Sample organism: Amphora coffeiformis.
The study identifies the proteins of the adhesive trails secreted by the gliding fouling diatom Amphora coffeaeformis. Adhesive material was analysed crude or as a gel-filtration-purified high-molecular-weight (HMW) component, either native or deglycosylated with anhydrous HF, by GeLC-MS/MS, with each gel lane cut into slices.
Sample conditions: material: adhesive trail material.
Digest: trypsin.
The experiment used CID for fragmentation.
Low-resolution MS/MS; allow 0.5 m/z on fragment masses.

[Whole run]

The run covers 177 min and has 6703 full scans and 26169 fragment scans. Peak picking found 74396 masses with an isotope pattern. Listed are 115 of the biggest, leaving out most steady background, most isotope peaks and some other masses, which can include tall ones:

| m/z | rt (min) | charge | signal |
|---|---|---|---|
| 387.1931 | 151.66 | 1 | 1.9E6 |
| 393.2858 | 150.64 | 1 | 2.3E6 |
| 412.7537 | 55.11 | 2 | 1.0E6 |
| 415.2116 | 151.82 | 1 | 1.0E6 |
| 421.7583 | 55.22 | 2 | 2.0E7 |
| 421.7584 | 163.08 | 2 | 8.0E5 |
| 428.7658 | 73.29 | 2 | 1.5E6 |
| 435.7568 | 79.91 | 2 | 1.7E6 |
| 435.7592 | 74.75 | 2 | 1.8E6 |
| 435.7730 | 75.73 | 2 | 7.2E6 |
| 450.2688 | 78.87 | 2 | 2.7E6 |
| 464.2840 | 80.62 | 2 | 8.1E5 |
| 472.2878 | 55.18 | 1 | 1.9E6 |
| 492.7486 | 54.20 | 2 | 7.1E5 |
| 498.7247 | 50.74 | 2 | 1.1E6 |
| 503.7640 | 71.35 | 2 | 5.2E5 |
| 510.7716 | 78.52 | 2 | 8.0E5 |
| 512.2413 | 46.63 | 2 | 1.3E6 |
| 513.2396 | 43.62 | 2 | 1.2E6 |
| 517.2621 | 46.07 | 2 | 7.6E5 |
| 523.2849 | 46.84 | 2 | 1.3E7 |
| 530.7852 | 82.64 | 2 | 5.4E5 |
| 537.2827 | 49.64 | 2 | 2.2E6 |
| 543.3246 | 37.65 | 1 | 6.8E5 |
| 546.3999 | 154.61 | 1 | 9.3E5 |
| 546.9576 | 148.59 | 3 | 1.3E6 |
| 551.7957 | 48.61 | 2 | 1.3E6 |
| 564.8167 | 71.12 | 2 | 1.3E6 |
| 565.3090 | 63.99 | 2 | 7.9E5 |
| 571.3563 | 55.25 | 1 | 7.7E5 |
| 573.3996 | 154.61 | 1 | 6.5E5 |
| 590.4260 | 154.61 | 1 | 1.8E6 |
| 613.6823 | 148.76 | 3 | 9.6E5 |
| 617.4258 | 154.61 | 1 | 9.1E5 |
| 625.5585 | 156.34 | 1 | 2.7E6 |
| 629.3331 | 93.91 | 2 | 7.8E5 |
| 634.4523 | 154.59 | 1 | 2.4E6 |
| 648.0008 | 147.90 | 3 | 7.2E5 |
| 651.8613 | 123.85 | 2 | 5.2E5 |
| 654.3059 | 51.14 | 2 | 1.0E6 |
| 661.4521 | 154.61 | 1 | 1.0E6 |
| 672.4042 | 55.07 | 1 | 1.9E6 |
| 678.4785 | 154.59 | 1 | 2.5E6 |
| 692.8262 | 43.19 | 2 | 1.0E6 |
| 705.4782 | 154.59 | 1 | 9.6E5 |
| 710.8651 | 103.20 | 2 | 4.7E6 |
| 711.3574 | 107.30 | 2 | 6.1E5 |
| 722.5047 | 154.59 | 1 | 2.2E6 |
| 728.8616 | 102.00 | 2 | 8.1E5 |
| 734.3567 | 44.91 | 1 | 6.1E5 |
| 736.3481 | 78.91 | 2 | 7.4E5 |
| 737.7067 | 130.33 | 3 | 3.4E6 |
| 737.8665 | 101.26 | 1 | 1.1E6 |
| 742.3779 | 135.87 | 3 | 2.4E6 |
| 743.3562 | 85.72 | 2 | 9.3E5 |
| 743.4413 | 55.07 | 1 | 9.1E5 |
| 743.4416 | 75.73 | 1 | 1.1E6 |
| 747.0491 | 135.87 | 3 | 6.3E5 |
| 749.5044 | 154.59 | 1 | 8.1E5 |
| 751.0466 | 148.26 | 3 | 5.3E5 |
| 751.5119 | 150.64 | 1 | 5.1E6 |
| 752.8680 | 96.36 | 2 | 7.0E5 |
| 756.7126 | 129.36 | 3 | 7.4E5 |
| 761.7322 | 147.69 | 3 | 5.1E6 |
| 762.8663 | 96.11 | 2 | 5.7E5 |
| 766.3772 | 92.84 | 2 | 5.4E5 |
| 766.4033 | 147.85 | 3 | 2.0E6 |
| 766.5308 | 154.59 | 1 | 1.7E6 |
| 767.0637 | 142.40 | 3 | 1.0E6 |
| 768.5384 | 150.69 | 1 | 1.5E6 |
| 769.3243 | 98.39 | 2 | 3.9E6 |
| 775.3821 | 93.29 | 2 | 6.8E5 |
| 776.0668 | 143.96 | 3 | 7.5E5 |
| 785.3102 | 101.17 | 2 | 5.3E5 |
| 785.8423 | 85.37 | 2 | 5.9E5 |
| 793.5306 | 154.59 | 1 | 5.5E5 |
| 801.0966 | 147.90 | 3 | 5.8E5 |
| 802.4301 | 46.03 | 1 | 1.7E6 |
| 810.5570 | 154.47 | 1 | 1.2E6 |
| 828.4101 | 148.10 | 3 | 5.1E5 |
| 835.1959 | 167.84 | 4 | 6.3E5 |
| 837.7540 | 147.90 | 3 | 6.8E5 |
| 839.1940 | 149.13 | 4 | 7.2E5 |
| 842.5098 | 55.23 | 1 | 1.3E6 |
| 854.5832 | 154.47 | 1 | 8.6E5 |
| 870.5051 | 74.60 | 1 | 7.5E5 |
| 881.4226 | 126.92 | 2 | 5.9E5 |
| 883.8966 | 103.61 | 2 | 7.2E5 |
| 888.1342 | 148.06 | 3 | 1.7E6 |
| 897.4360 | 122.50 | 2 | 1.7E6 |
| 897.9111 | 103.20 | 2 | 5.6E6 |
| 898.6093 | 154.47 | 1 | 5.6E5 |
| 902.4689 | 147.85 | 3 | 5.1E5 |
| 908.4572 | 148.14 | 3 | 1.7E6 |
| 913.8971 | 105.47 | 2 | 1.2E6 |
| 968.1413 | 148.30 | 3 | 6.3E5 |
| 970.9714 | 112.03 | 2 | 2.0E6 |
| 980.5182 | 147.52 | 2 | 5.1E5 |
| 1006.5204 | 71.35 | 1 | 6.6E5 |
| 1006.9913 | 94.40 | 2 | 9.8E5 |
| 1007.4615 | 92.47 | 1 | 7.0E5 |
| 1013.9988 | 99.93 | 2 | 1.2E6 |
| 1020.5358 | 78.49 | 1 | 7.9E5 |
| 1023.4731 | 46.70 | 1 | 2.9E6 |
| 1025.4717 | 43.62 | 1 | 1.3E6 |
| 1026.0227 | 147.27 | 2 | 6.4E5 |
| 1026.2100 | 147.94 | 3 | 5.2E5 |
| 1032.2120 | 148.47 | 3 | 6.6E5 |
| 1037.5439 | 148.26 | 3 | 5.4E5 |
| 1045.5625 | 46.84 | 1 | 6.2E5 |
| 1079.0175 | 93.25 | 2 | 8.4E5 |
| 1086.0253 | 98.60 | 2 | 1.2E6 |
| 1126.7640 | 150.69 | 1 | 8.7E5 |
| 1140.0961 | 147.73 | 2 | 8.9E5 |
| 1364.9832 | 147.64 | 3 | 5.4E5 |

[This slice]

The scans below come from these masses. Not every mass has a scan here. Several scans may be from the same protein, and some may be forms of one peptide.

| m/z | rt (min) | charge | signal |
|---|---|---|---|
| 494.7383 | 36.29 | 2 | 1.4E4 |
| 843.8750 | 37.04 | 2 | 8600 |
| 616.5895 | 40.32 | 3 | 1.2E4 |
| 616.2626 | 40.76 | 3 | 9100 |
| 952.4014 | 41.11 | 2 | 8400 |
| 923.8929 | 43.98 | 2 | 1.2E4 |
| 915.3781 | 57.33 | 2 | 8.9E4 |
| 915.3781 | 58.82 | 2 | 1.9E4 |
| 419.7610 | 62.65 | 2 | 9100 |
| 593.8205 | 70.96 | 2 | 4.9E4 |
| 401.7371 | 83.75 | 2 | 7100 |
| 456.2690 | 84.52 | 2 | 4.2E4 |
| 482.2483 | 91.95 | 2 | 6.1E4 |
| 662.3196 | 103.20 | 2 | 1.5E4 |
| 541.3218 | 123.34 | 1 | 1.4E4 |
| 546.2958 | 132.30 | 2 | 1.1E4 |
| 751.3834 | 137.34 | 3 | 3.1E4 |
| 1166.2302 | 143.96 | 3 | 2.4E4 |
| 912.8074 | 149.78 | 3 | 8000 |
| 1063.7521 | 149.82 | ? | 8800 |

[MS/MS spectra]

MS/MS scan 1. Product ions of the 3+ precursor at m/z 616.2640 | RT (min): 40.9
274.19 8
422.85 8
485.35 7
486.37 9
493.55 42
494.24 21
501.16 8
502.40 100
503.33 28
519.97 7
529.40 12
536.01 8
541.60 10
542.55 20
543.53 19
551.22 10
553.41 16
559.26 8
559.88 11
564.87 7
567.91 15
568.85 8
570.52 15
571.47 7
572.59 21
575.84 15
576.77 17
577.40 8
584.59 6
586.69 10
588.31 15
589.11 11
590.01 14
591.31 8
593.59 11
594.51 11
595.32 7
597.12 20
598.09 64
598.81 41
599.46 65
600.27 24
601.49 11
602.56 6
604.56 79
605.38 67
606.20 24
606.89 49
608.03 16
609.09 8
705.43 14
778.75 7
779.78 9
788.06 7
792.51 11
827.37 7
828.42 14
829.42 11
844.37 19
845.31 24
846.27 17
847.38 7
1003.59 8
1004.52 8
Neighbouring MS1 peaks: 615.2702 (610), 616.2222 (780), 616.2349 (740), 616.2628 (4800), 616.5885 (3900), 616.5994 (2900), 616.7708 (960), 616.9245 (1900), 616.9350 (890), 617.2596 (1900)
Candidates, best first:
1. C[Carbamidomethyl]LGNNNGNPNSDDNSVR - 0.90
Ions assigned: y2 or b2 (274.19) | b8^2 (422.85) | y9^2 (502.40) | y6 (705.43) | y7 (792.51) | b8-NH3 (827.37) | b8 (844.37) | y9 (1003.59)

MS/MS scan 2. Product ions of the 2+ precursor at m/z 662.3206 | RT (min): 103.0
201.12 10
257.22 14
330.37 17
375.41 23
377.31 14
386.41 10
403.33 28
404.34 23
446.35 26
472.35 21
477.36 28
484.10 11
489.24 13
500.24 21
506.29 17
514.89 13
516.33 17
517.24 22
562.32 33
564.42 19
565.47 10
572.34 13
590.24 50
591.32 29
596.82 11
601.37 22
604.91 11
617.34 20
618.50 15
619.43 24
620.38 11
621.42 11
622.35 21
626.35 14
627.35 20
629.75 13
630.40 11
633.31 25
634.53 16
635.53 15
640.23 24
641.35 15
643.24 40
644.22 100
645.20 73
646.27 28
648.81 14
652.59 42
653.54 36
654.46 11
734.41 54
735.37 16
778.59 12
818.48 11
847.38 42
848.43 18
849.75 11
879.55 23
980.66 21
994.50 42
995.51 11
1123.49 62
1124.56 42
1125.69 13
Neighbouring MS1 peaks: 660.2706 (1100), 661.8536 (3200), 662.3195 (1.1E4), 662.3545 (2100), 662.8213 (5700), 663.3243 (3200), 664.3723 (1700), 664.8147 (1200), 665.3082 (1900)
Candidates, best first:
1. SIEFLDIEDDK - 0.99
Ions assigned: b2 (201.12) | b3 (330.37) | y3 (377.31) | b4 (477.36) | y4 (506.29) | y9^2 (562.32) | b5-H2O (572.34) | b5 (590.24) | y5 (619.43) | y5 13C (620.38) | y6 (734.41) | y6 13C (735.37) | b7 (818.48) | y7 (847.38) | y7 13C (848.43) | y8 (994.50) | y8 13C (995.51) | y9 (1123.49) | y9 13C (1124.56)

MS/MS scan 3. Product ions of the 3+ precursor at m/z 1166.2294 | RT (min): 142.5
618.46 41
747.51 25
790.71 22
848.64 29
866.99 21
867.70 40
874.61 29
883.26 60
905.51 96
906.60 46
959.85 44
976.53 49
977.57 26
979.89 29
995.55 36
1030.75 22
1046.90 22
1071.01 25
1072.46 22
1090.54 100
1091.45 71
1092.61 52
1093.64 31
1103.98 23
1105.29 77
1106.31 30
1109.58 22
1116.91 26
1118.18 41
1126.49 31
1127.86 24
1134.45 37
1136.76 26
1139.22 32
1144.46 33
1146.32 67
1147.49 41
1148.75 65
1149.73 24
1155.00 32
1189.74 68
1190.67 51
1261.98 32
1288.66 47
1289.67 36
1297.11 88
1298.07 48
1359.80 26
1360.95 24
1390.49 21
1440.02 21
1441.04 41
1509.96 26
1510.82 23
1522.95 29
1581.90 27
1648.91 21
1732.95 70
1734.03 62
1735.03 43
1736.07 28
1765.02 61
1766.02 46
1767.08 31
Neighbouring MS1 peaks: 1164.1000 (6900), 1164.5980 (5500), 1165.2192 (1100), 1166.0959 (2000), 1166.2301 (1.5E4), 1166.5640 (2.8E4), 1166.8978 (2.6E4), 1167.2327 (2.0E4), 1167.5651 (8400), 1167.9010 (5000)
Candidates, best first: no peptide assigned

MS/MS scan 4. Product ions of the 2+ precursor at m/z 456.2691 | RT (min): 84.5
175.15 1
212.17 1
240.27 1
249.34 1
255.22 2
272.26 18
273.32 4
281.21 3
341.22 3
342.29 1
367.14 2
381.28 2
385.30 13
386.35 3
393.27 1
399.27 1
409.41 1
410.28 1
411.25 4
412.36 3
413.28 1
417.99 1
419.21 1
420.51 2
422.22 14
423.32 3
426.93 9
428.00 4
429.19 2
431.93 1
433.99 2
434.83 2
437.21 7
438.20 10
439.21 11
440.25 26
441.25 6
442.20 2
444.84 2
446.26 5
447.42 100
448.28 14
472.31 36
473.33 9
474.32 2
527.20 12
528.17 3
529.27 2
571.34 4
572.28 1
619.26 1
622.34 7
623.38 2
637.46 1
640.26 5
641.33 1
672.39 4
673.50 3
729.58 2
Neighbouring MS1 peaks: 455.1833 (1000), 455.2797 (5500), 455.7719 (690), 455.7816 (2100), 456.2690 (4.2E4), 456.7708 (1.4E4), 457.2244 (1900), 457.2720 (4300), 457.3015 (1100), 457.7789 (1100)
Candidates, best first:
1. [Carbamidomethyl]-LLGDALPR - 0.40
Ions assigned: y2-NH3 (255.22) | y2 (272.26) | b3 (341.22) | y3 (385.30) | y3 13C (386.35) | b4-H2O (438.20) | y4-NH3 or b4-NH3 (439.21) | precursor-H2O^2 (447.42) | b5 (527.20) | b5 13C (528.17) | y5 (571.34) | y5 13C (572.28) | b6-H2O (622.34) | b6-H2O 13C (623.38) | b6 (640.26) | b6 13C (641.33)

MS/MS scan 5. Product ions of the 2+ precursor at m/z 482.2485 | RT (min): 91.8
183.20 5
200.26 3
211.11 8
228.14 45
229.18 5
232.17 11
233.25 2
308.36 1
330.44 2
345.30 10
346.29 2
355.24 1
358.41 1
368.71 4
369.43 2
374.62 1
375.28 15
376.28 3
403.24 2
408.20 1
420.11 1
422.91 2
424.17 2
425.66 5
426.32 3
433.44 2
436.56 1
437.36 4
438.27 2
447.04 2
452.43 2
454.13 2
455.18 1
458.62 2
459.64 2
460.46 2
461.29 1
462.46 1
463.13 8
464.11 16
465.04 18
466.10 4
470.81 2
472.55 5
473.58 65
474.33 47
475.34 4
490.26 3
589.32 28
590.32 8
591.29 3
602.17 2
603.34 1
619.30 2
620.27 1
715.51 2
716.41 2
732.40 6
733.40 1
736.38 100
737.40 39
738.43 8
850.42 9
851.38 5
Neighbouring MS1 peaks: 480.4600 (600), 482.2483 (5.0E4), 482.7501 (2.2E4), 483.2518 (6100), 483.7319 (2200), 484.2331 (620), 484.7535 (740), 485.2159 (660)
Candidates, best first:
1. INFDELGR - 0.99
Ions assigned: a2 (200.26) | b2-NH3 (211.11) | b2 (228.14) | y2 (232.17) | y3 (345.30) | y6^2 (368.71) | b3 (375.28) | b3 13C (376.28) | precursor-H2O^2 (473.58) | y4 (474.33) | y4 13C (475.34) | b4 (490.26) | y5 (589.32) | y5 13C (590.32) | b5 (619.30) | b5 13C (620.27) | b6 (732.40) | b6 13C (733.40) | y6 (736.38) | y6 13C (737.40) | y7 (850.42) | y7 13C (851.38)

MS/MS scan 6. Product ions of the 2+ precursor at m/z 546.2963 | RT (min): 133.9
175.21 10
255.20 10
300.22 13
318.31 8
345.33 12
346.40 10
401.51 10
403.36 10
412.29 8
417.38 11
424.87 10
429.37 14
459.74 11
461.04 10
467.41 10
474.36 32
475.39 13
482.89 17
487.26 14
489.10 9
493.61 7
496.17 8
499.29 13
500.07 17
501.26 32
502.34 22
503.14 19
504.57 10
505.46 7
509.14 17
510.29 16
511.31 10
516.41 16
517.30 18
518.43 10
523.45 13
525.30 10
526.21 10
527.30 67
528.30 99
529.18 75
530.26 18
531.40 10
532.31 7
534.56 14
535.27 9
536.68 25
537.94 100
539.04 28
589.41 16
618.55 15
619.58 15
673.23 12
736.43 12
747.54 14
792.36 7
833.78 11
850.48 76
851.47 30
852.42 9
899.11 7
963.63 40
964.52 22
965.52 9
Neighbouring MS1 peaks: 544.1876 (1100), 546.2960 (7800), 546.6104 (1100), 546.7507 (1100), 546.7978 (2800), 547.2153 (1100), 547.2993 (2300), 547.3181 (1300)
Relative to scan 5, this peptide measures about 128.10 Da heavier. The peaks in common include scan 5's y3, y4, y5, y6 and y7. Shifted by that mass: scan 5's b4 to 618.55 (b5 here), b5 to 747.54 (b6 here).
Candidates, best first:
1. KINFDELGR - 0.99
Ions assigned: y1 (175.21) | y3 (345.33) | y4 (474.36) | y4 13C (475.39) | y5 (589.41) | b5 (618.55) | y6 (736.43) | b6 (747.54) | y7 (850.48) | y7 13C (851.47) | y8 (963.63) | y8 13C (964.52)

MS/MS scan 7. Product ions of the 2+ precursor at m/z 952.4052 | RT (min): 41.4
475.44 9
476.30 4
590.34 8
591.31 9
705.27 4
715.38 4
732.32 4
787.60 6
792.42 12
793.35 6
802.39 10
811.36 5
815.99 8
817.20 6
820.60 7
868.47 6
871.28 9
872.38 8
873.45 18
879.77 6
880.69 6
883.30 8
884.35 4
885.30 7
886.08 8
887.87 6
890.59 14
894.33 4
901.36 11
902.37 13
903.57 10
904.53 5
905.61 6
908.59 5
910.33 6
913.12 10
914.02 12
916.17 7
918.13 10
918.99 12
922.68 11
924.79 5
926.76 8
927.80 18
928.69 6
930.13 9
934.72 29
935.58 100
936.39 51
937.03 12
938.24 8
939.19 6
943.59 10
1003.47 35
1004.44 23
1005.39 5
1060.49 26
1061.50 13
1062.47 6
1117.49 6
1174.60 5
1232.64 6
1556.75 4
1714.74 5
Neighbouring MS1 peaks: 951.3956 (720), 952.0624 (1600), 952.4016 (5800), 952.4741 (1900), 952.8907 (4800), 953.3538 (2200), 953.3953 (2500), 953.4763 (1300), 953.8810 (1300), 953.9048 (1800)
Candidates, best first: no reliable match

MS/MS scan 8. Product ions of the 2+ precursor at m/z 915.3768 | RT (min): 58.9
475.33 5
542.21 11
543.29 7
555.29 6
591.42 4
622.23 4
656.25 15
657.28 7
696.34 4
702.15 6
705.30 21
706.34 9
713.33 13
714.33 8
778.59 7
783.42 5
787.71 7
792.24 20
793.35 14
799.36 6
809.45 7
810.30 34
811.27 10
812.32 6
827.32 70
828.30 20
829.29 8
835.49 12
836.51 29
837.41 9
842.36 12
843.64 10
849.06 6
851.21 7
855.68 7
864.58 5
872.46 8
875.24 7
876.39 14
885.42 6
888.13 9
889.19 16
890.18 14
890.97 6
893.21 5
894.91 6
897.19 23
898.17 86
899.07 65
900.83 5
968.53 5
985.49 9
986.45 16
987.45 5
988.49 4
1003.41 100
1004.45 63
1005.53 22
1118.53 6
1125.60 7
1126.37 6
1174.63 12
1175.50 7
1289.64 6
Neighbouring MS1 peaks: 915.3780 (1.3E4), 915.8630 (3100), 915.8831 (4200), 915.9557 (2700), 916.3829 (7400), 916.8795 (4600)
Candidates, best first:
1. C[Carbamidomethyl]LGN[Ammonia-loss]NNGNPNSDDNSVR - 0.25
2. C[Carbamidomethyl]LGNNN[Ammonia-loss]GNPNSDDNSVR - 0.25
3. C[Carbamidomethyl]LGNN[Ammonia-loss]NGNPNSDDNSVR - 0.20
Ions assigned (best match): y4 (475.33) | b5 (542.21) | b6 (656.25) | b6 13C (657.28) | b7-NH3 (696.34) | y6 (705.30) | y6 13C (706.34) | b7 (713.33) | y7 (792.24) | a8 (799.36) | b8-H2O (809.45) | b8-NH3 (810.30) | b8-NH3 13C (811.27) | b8 (827.32) | b8 13C (828.30) | y16^2 (835.49) | y9-H2O (985.49) | y9-NH3 (986.45) | y9-NH3 13C (987.45) | y9 (1003.41) | y9 13C (1004.45) | y11 (1174.63) | y11 13C (1175.50)

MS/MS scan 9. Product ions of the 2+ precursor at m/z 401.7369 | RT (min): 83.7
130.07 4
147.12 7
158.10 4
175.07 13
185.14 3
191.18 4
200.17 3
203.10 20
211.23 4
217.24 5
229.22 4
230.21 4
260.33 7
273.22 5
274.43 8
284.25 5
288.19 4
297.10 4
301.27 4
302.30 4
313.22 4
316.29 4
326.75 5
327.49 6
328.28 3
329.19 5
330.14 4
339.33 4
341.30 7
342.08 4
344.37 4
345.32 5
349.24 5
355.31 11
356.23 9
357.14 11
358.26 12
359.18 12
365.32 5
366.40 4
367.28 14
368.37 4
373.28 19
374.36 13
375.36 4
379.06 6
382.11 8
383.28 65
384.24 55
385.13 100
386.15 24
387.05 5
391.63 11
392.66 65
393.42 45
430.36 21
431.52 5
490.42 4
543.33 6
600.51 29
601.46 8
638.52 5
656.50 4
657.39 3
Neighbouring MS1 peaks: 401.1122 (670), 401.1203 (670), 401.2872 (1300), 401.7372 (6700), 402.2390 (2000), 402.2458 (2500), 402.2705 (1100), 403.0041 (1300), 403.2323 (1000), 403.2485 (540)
Candidates, best first:
1. DSGLGLLK - 0.99
Ions assigned: y1 (147.12) | a2 (175.07) | b2-H2O (185.14) | b2 (203.10) | b4-H2O or y3-H2O (355.31) | y3 or b4 (373.28) | precursor-H2O^2 (392.66) | y4 or b5 (430.36) | b6 (543.33) | y6 (600.51) | y6 13C (601.46) | b7-H2O (638.52) | b7 (656.50)

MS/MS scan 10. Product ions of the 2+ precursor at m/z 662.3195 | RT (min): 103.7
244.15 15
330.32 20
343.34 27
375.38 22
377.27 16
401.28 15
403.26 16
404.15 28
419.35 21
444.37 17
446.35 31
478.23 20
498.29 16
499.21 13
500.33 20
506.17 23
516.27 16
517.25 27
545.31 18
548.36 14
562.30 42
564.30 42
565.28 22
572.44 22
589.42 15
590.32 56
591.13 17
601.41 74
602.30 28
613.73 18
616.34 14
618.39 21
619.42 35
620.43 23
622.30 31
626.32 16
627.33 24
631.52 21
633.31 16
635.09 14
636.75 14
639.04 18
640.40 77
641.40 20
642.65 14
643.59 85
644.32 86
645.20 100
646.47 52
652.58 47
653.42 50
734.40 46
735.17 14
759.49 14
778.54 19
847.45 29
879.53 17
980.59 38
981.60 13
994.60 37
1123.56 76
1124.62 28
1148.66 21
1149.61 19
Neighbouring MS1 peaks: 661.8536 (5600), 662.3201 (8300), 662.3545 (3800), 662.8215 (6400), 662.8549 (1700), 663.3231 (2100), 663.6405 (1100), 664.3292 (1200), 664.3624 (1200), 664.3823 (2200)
Same precursor as scan 2. Shared peaks include that scan's y3, y4, y5, y6, y7, y8, y9 and y9^2.
Candidates, best first:
1. SIEFLDIEDDK - 0.99
Ions assigned: y2-H2O (244.15) | b3 (330.32) | y3 (377.27) | y4 (506.17) | y9^2 (562.30) | b5-H2O (572.44) | b5 (590.32) | b5 13C (591.13) | y5 (619.42) | precursor-H2O^2 (653.42) | y6 (734.40) | y7 (847.45) | y8 (994.60) | y9 (1123.56) | y9 13C (1124.62)

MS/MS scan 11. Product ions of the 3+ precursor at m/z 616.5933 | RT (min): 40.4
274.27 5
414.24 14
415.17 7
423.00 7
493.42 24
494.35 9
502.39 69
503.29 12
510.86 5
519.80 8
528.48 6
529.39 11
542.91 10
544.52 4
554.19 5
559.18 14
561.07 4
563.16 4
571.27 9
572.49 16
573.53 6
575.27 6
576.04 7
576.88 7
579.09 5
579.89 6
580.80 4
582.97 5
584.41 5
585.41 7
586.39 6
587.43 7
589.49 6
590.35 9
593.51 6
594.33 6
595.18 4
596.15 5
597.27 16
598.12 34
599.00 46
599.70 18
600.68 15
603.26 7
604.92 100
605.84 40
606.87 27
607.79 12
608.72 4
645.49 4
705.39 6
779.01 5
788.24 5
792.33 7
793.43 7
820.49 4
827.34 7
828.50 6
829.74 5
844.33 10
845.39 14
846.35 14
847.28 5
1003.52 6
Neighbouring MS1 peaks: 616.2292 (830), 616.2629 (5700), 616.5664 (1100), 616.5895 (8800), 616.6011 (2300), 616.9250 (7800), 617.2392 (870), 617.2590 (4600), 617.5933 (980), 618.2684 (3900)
Against scan 1, the neutral mass is about 0.99 Da heavier. The peaks in common include that scan's y6, y7, y9 and y9^2.
Candidates, best first:
1. C[Carbamidomethyl]LGNNN[Deamidated]GNPNSDDNSVR - 0.60
2. C[Carbamidomethyl]LGN[Deamidated]NNGNPNSDDNSVR - 0.10
3. C[Carbamidomethyl]LGNN[Deamidated]NGNPNSDDNSVR - 0.10
4. C[Carbamidomethyl]LGNNNGN[Deamidated]PNSDDNSVR - 0.10
Ions assigned (best match): b8-H2O^2 (414.24) | y9-H2O^2 (493.42) | y9^2 (502.39) | b5 (559.18) | b11^2 (572.49) | y5 (590.35) | y12^2 (645.49) | y6 (705.39) | y7 (792.33) | y16^2 (844.33) | b8 (845.39) | y9 (1003.52)

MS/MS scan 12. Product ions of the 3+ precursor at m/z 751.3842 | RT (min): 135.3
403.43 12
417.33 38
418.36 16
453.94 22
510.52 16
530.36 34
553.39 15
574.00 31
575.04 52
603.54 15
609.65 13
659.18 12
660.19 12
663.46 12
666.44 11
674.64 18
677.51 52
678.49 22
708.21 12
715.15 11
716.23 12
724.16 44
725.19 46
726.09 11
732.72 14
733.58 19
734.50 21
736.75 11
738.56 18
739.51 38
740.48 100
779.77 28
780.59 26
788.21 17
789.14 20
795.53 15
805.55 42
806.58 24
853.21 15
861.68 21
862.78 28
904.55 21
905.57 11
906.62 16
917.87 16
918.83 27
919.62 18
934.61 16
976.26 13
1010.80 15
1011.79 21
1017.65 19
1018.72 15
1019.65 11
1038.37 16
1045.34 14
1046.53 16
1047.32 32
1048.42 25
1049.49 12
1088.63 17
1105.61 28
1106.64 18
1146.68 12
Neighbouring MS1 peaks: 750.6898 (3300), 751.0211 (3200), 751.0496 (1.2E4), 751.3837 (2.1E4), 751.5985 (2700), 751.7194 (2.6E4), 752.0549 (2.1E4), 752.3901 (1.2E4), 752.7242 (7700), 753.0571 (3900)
Candidates, best first:
1. LHYFNQTIESLRQSDFPR with an M+1 precursor - 0.35
Ions assigned: y9^2 (553.39) | b9^2 (574.00) | y11^2 (674.64) | y12^2 (725.19) | y13^2 (789.14) | b7 (904.55) | b8 (1017.65) | y9 (1105.61) | y9 13C (1106.64) | b9 (1146.68)

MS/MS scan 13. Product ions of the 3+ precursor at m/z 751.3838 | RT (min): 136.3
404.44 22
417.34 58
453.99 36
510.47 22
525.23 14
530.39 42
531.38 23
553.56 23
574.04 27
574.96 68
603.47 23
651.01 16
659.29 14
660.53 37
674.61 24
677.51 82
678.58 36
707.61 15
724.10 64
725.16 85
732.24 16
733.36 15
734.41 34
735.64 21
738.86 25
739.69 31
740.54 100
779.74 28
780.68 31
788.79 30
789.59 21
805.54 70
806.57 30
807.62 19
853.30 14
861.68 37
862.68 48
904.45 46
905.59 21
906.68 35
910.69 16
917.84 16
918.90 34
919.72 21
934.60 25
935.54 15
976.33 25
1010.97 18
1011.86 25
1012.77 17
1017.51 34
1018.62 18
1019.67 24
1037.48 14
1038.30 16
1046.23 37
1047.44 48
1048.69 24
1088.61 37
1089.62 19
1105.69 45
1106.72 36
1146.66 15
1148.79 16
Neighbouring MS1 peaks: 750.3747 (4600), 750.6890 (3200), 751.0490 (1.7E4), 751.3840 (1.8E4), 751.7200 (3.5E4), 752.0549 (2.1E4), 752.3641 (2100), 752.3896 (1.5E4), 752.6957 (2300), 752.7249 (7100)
Candidates, best first:
1. LHYFNQTIESLRQSDFPR with an M+1 precursor - 0.50
Ions assigned: y9^2 (553.56) | b9^2 (574.04) | y11^2 (674.61) | y12^2 (725.16) | y13^2 (788.79) | b7 (904.45) | b8 (1017.51) | y9 (1105.69) | y9 13C (1106.72) | b9 (1146.66)

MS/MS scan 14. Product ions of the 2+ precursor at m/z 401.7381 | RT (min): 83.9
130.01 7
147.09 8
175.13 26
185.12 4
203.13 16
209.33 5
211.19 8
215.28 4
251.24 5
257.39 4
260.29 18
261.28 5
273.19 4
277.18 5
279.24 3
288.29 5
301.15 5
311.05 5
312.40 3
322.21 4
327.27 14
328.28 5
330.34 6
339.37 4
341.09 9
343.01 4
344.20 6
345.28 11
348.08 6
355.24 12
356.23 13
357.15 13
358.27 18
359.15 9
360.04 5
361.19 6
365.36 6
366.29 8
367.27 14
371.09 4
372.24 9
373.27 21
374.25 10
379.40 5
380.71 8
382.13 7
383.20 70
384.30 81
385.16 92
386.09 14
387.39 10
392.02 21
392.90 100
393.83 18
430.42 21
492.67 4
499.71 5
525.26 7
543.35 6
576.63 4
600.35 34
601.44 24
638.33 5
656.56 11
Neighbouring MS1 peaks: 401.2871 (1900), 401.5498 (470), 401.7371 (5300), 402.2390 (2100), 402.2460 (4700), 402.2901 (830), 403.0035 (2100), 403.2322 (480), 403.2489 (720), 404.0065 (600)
The same precursor as scan 9 and at about the same time. Recurring here: that scan's b2, b7, y1 and y6.
Candidates, best first:
1. DSGLGLLK - 0.99
Ions assigned: y1 (147.09) | a2 (175.13) | b2-H2O (185.12) | b2 (203.13) | y2 or b3 (260.29) | b4-H2O or y3-H2O (355.24) | y3 or b4 (373.27) | precursor-H2O^2 (392.90) | y4 or b5 (430.42) | b6-H2O (525.26) | y6 (600.35) | b7 (656.56)

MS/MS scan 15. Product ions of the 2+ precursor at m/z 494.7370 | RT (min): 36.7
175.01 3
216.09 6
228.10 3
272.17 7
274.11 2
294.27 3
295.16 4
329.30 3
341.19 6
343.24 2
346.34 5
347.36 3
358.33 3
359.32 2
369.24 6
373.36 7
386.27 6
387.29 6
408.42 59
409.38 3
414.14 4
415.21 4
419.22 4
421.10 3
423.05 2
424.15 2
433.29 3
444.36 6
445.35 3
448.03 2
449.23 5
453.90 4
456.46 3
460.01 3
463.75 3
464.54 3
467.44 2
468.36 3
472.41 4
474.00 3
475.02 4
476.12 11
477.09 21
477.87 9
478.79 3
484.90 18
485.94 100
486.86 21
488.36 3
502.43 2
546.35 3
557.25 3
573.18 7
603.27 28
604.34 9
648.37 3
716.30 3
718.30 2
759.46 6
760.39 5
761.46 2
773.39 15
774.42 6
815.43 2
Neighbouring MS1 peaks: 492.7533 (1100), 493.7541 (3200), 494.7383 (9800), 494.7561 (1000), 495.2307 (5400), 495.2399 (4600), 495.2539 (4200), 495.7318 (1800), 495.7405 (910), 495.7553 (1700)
Candidates, best first:
1. TNGIDDTPR - 0.95
Ions assigned: b2 (216.09) | y2 (272.17) | b4-NH3 (369.24) | y3 (373.36) | b4 (386.27) | precursor-H2O^2 (485.94) | y5 (603.27) | y5 13C (604.34) | y6 (716.30) | y7 (773.39) | y7 13C (774.42)

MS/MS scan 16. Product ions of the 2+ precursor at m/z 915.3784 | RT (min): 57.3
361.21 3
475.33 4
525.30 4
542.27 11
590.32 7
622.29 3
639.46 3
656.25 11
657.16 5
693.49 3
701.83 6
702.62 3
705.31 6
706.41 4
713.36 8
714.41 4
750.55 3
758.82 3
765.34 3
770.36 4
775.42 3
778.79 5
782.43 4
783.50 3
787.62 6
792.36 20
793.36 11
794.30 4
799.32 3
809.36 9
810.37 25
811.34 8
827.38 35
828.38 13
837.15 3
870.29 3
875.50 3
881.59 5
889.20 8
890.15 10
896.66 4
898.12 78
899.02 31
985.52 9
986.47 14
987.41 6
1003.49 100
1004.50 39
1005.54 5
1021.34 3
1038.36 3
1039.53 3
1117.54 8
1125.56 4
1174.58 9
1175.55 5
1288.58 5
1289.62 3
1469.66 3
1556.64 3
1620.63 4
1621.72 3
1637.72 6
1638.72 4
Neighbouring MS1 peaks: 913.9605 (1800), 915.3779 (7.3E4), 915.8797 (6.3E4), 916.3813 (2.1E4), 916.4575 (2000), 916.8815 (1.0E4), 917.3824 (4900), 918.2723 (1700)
Candidates, best first: no confident match

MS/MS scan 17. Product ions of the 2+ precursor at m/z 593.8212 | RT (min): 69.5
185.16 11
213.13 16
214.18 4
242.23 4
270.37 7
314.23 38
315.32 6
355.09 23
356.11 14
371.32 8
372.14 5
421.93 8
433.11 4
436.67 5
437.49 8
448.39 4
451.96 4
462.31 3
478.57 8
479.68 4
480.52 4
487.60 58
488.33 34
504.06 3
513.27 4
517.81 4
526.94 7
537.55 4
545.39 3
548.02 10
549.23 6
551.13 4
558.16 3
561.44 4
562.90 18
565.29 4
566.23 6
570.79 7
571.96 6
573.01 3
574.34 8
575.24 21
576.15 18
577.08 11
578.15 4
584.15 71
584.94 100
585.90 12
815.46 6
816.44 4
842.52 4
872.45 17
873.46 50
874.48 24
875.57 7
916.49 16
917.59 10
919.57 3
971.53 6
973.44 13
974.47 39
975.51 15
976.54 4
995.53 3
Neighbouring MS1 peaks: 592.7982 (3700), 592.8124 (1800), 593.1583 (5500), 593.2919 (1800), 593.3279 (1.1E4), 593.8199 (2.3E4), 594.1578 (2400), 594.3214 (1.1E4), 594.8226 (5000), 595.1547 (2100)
Candidates, best first: no confident match

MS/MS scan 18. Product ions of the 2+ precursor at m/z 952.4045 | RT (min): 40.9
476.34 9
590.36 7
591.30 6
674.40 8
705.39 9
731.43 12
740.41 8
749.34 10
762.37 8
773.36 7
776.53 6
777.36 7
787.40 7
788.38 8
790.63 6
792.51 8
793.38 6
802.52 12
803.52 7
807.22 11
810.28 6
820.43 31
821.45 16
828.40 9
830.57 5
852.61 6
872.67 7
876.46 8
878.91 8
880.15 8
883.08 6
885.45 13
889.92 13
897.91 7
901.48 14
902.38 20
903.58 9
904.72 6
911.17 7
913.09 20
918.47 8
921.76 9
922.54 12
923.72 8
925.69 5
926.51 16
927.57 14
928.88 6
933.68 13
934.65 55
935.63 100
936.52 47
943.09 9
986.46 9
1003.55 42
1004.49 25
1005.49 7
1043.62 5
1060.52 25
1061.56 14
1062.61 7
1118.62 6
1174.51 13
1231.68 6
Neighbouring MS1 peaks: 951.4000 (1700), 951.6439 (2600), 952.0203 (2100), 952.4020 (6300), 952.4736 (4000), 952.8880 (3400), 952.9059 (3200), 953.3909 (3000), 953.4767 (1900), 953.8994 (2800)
Candidates, best first: no peptide assigned

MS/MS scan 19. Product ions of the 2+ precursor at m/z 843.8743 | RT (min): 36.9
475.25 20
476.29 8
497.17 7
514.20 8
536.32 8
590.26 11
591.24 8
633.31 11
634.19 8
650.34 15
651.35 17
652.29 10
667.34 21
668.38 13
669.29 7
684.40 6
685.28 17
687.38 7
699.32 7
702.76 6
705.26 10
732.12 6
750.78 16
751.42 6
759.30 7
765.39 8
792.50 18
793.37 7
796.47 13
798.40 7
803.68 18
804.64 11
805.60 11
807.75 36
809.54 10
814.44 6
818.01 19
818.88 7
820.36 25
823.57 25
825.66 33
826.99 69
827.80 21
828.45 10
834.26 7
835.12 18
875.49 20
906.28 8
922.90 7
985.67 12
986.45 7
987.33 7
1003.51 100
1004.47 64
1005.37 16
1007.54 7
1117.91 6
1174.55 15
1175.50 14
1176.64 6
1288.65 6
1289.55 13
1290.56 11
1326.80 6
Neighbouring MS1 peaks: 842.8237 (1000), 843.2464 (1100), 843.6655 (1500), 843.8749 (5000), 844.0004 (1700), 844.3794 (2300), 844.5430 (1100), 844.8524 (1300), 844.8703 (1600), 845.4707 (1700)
Against scan 1, the neutral mass is about 160.04 Da lighter. Shared peaks include scan 1's y6, y7 and y9. Moved by the same mass: scan 1's b8 to 684.40 (b7 here).
Candidates, best first:
1. LGNNNGNPNSDDNSVR - 0.99
Ions assigned: y4 (475.25) | y4 13C (476.29) | y5 (590.26) | b7-NH3 (667.34) | b7 (684.40) | y6-H2O (687.38) | y6 (705.26) | y7 (792.50) | y7 13C (793.37) | precursor-H2O^2 (835.12) | y8 (906.28) | y9 (1003.51) | y9 13C (1004.47) | y11 (1174.55) | y11 13C (1175.50) | y12 (1288.65)

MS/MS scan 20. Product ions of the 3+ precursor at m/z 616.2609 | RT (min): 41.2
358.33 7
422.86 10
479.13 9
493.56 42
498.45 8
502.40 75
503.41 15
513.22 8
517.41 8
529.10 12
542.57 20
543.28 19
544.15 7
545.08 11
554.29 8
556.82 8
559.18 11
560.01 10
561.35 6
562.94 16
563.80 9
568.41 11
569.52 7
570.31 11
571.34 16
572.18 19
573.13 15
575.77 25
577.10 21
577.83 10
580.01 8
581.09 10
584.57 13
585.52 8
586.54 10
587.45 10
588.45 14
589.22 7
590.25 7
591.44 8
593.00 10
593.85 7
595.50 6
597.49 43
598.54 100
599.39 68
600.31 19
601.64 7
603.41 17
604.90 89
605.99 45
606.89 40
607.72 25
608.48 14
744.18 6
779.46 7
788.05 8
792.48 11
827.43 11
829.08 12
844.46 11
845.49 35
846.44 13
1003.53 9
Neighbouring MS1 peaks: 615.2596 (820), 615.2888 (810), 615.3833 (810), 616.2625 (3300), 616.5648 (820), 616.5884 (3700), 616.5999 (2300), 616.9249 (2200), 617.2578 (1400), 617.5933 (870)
Same precursor as scan 1 and at about the same time. Shared peaks include that scan's b8^2, y7, y9 and y9^2.
Candidates, best first:
1. C[Carbamidomethyl]LGNNNGNPNSDDNSVR - 0.90
Ions assigned: b8^2 (422.86) | y9^2 (502.40) | b5 or y10^2 (559.18) | y5-H2O or b11^2 (572.18) | y7 (792.48) | y9 (1003.53)

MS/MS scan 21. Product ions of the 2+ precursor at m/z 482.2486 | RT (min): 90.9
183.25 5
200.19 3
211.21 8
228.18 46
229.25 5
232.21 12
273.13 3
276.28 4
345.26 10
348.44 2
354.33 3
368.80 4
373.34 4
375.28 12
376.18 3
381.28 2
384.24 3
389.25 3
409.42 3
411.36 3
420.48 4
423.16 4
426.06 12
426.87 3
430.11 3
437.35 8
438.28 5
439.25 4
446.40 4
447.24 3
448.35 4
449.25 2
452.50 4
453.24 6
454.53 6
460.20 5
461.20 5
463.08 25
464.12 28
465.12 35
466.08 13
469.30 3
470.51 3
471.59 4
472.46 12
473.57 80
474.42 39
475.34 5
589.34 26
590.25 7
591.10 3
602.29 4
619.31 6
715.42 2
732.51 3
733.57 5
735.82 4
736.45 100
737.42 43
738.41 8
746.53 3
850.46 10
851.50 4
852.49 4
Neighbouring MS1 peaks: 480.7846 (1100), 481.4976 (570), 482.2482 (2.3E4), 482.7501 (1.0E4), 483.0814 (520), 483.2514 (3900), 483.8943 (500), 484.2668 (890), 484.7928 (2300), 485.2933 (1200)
The same precursor as scan 5. Shared peaks include scan 5's b3, b5, b6, y2, y3, y5, y6 and y7.
Candidates, best first:
1. INFDELGR - 0.99
Ions assigned: a2 (200.19) | b2-NH3 (211.21) | b2 (228.18) | y2 (232.21) | y3 (345.26) | b3 (375.28) | b3 13C (376.18) | y7^2 (426.06) | precursor-H2O^2 (473.57) | y5 (589.34) | y5 13C (590.25) | b5-NH3 (602.29) | b5 (619.31) | b6-NH3 (715.42) | b6 (732.51) | y6 (736.45) | y6 13C (737.42) | y7 (850.46) | y7 13C (851.50)

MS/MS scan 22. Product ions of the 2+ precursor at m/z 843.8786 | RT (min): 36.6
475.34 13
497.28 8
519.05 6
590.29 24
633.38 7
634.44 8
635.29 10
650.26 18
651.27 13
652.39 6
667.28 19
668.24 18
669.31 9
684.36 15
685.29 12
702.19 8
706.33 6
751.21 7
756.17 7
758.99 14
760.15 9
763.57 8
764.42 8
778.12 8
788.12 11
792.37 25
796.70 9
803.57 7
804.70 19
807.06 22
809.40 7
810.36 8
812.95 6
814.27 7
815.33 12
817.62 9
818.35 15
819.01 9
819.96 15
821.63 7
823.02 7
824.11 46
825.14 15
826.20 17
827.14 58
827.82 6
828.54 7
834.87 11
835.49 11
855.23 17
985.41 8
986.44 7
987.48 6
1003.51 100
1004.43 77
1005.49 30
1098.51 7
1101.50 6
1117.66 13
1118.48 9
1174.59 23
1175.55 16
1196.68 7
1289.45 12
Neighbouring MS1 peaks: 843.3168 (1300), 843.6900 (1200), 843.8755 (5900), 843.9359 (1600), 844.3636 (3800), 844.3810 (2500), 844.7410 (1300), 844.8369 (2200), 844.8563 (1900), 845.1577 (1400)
Same precursor as scan 19 and at about the same time. Shared peaks include that scan's b7, y4, y5, y7, y9 and y11.
Candidates, best first:
1. LGNNNGNPNSDDNSVR - 0.99
Ions assigned: y4 (475.34) | y5 (590.29) | b7-NH3 (667.28) | b7 (684.36) | y14^2 (758.99) | b8-NH3 (764.42) | y7 (792.37) | precursor-H2O^2 (834.87) | y9-H2O (985.41) | y9 (1003.51) | y9 13C (1004.43) | y10 (1117.66) | y10 13C (1118.48) | y11 (1174.59) | y11 13C (1175.55)

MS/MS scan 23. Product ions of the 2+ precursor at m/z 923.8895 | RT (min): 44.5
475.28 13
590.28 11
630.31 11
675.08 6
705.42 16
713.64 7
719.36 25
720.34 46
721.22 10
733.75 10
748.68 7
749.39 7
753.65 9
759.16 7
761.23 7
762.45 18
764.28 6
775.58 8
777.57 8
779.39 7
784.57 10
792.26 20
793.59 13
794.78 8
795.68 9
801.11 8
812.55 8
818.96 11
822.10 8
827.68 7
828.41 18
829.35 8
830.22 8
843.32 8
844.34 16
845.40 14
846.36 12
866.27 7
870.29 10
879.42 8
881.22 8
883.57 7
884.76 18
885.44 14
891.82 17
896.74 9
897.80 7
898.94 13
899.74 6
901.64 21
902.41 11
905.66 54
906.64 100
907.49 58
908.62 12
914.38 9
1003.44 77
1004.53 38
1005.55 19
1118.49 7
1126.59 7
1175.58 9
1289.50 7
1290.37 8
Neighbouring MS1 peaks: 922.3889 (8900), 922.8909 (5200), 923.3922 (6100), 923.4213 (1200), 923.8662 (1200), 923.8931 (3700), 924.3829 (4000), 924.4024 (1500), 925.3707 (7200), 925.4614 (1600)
The same neutral mass as scan 1, in a different charge state, but 4 min later. The peaks in common include scan 1's b8, y6, y7 and y9.
Candidates, best first:
1. C[Carbamidomethyl]LGNNNGNPNSDDNSVR - 0.90
Ions assigned: y4 (475.28) | y5 (590.28) | y6 (705.42) | y14^2 (759.16) | y7 (792.26) | b8 (844.34) | y8 (906.64) | y8 13C (907.49) | y9 (1003.44) | y9 13C (1004.53)

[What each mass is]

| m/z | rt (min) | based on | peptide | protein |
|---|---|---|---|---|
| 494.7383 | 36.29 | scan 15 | TNGIDDTPR | VWFD domain-containing protein (A0A516EZ38) |
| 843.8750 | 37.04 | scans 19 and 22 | LGNNNGNPNSDDNSVR | VWFD domain-containing protein (A0A516EZ46) |
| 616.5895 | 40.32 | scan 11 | C[Carbamidomethyl]LGNNN[Deamidated]GNPNSDDNSVR (site uncertain) | VWFD domain-containing protein (A0A516EZ46) |
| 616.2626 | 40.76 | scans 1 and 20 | C[Carbamidomethyl]LGNNNGNPNSDDNSVR | VWFD domain-containing protein (A0A516EZ46) |
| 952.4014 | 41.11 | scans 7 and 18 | unassigned | - |
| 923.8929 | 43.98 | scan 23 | C[Carbamidomethyl]LGNNNGNPNSDDNSVR | VWFD domain-containing protein (A0A516EZ46) |
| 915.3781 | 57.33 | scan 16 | unassigned | - |
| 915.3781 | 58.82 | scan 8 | C[Carbamidomethyl]LGN[Ammonia-loss]NNGNPNSDDNSVR (only a guess) | VWFD domain-containing protein (A0A516EZ46), if the peptide is right |
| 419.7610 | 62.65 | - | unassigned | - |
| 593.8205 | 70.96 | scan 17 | unassigned | - |
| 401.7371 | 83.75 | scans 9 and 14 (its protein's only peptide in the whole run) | DSGLGLLK | Thioredoxin domain-containing protein (A0A7S3L5T3) (rests on one peptide) |
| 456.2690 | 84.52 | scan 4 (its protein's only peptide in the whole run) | [Carbamidomethyl]-LLGDALPR (only a guess) | CRAL-TRIO domain-containing protein (A0A7S3LF93), if the peptide is right (rests on one peptide) |
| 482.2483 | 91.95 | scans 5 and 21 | INFDELGR | VWFD domain-containing protein (A0A516EZ38) |
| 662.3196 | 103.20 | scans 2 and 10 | SIEFLDIEDDK | VWFD domain-containing protein (A0A516EZ38) |
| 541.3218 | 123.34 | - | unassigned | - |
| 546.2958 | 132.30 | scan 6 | KINFDELGR | VWFD domain-containing protein (A0A516EZ38) |
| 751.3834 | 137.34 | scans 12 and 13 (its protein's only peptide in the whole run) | LHYFNQTIESLRQSDFPR with an M+1 precursor (only a guess) | Alpha-1,6-mannosyl-glycoprotein 2-beta-N-acetylglucosaminyltransferase (A0A7S3LE26), if the peptide is right (rests on one peptide) |
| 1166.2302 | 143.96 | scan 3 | unassigned | - |
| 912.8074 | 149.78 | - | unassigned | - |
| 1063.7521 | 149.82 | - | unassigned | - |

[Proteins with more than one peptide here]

- Scans 1, 11, 19, 20, 22 and 23: 2 peptides of VWFD domain-containing protein (A0A516EZ46). These scans cover residues 85-101 of its 464 residues. Scan 8 may belong here too.
- Scans 2, 5, 6, 10, 15 and 21: 4 peptides of VWFD domain-containing protein (A0A516EZ38). These scans cover residues 36-44, 67-75 and 184-194 of its 540 residues.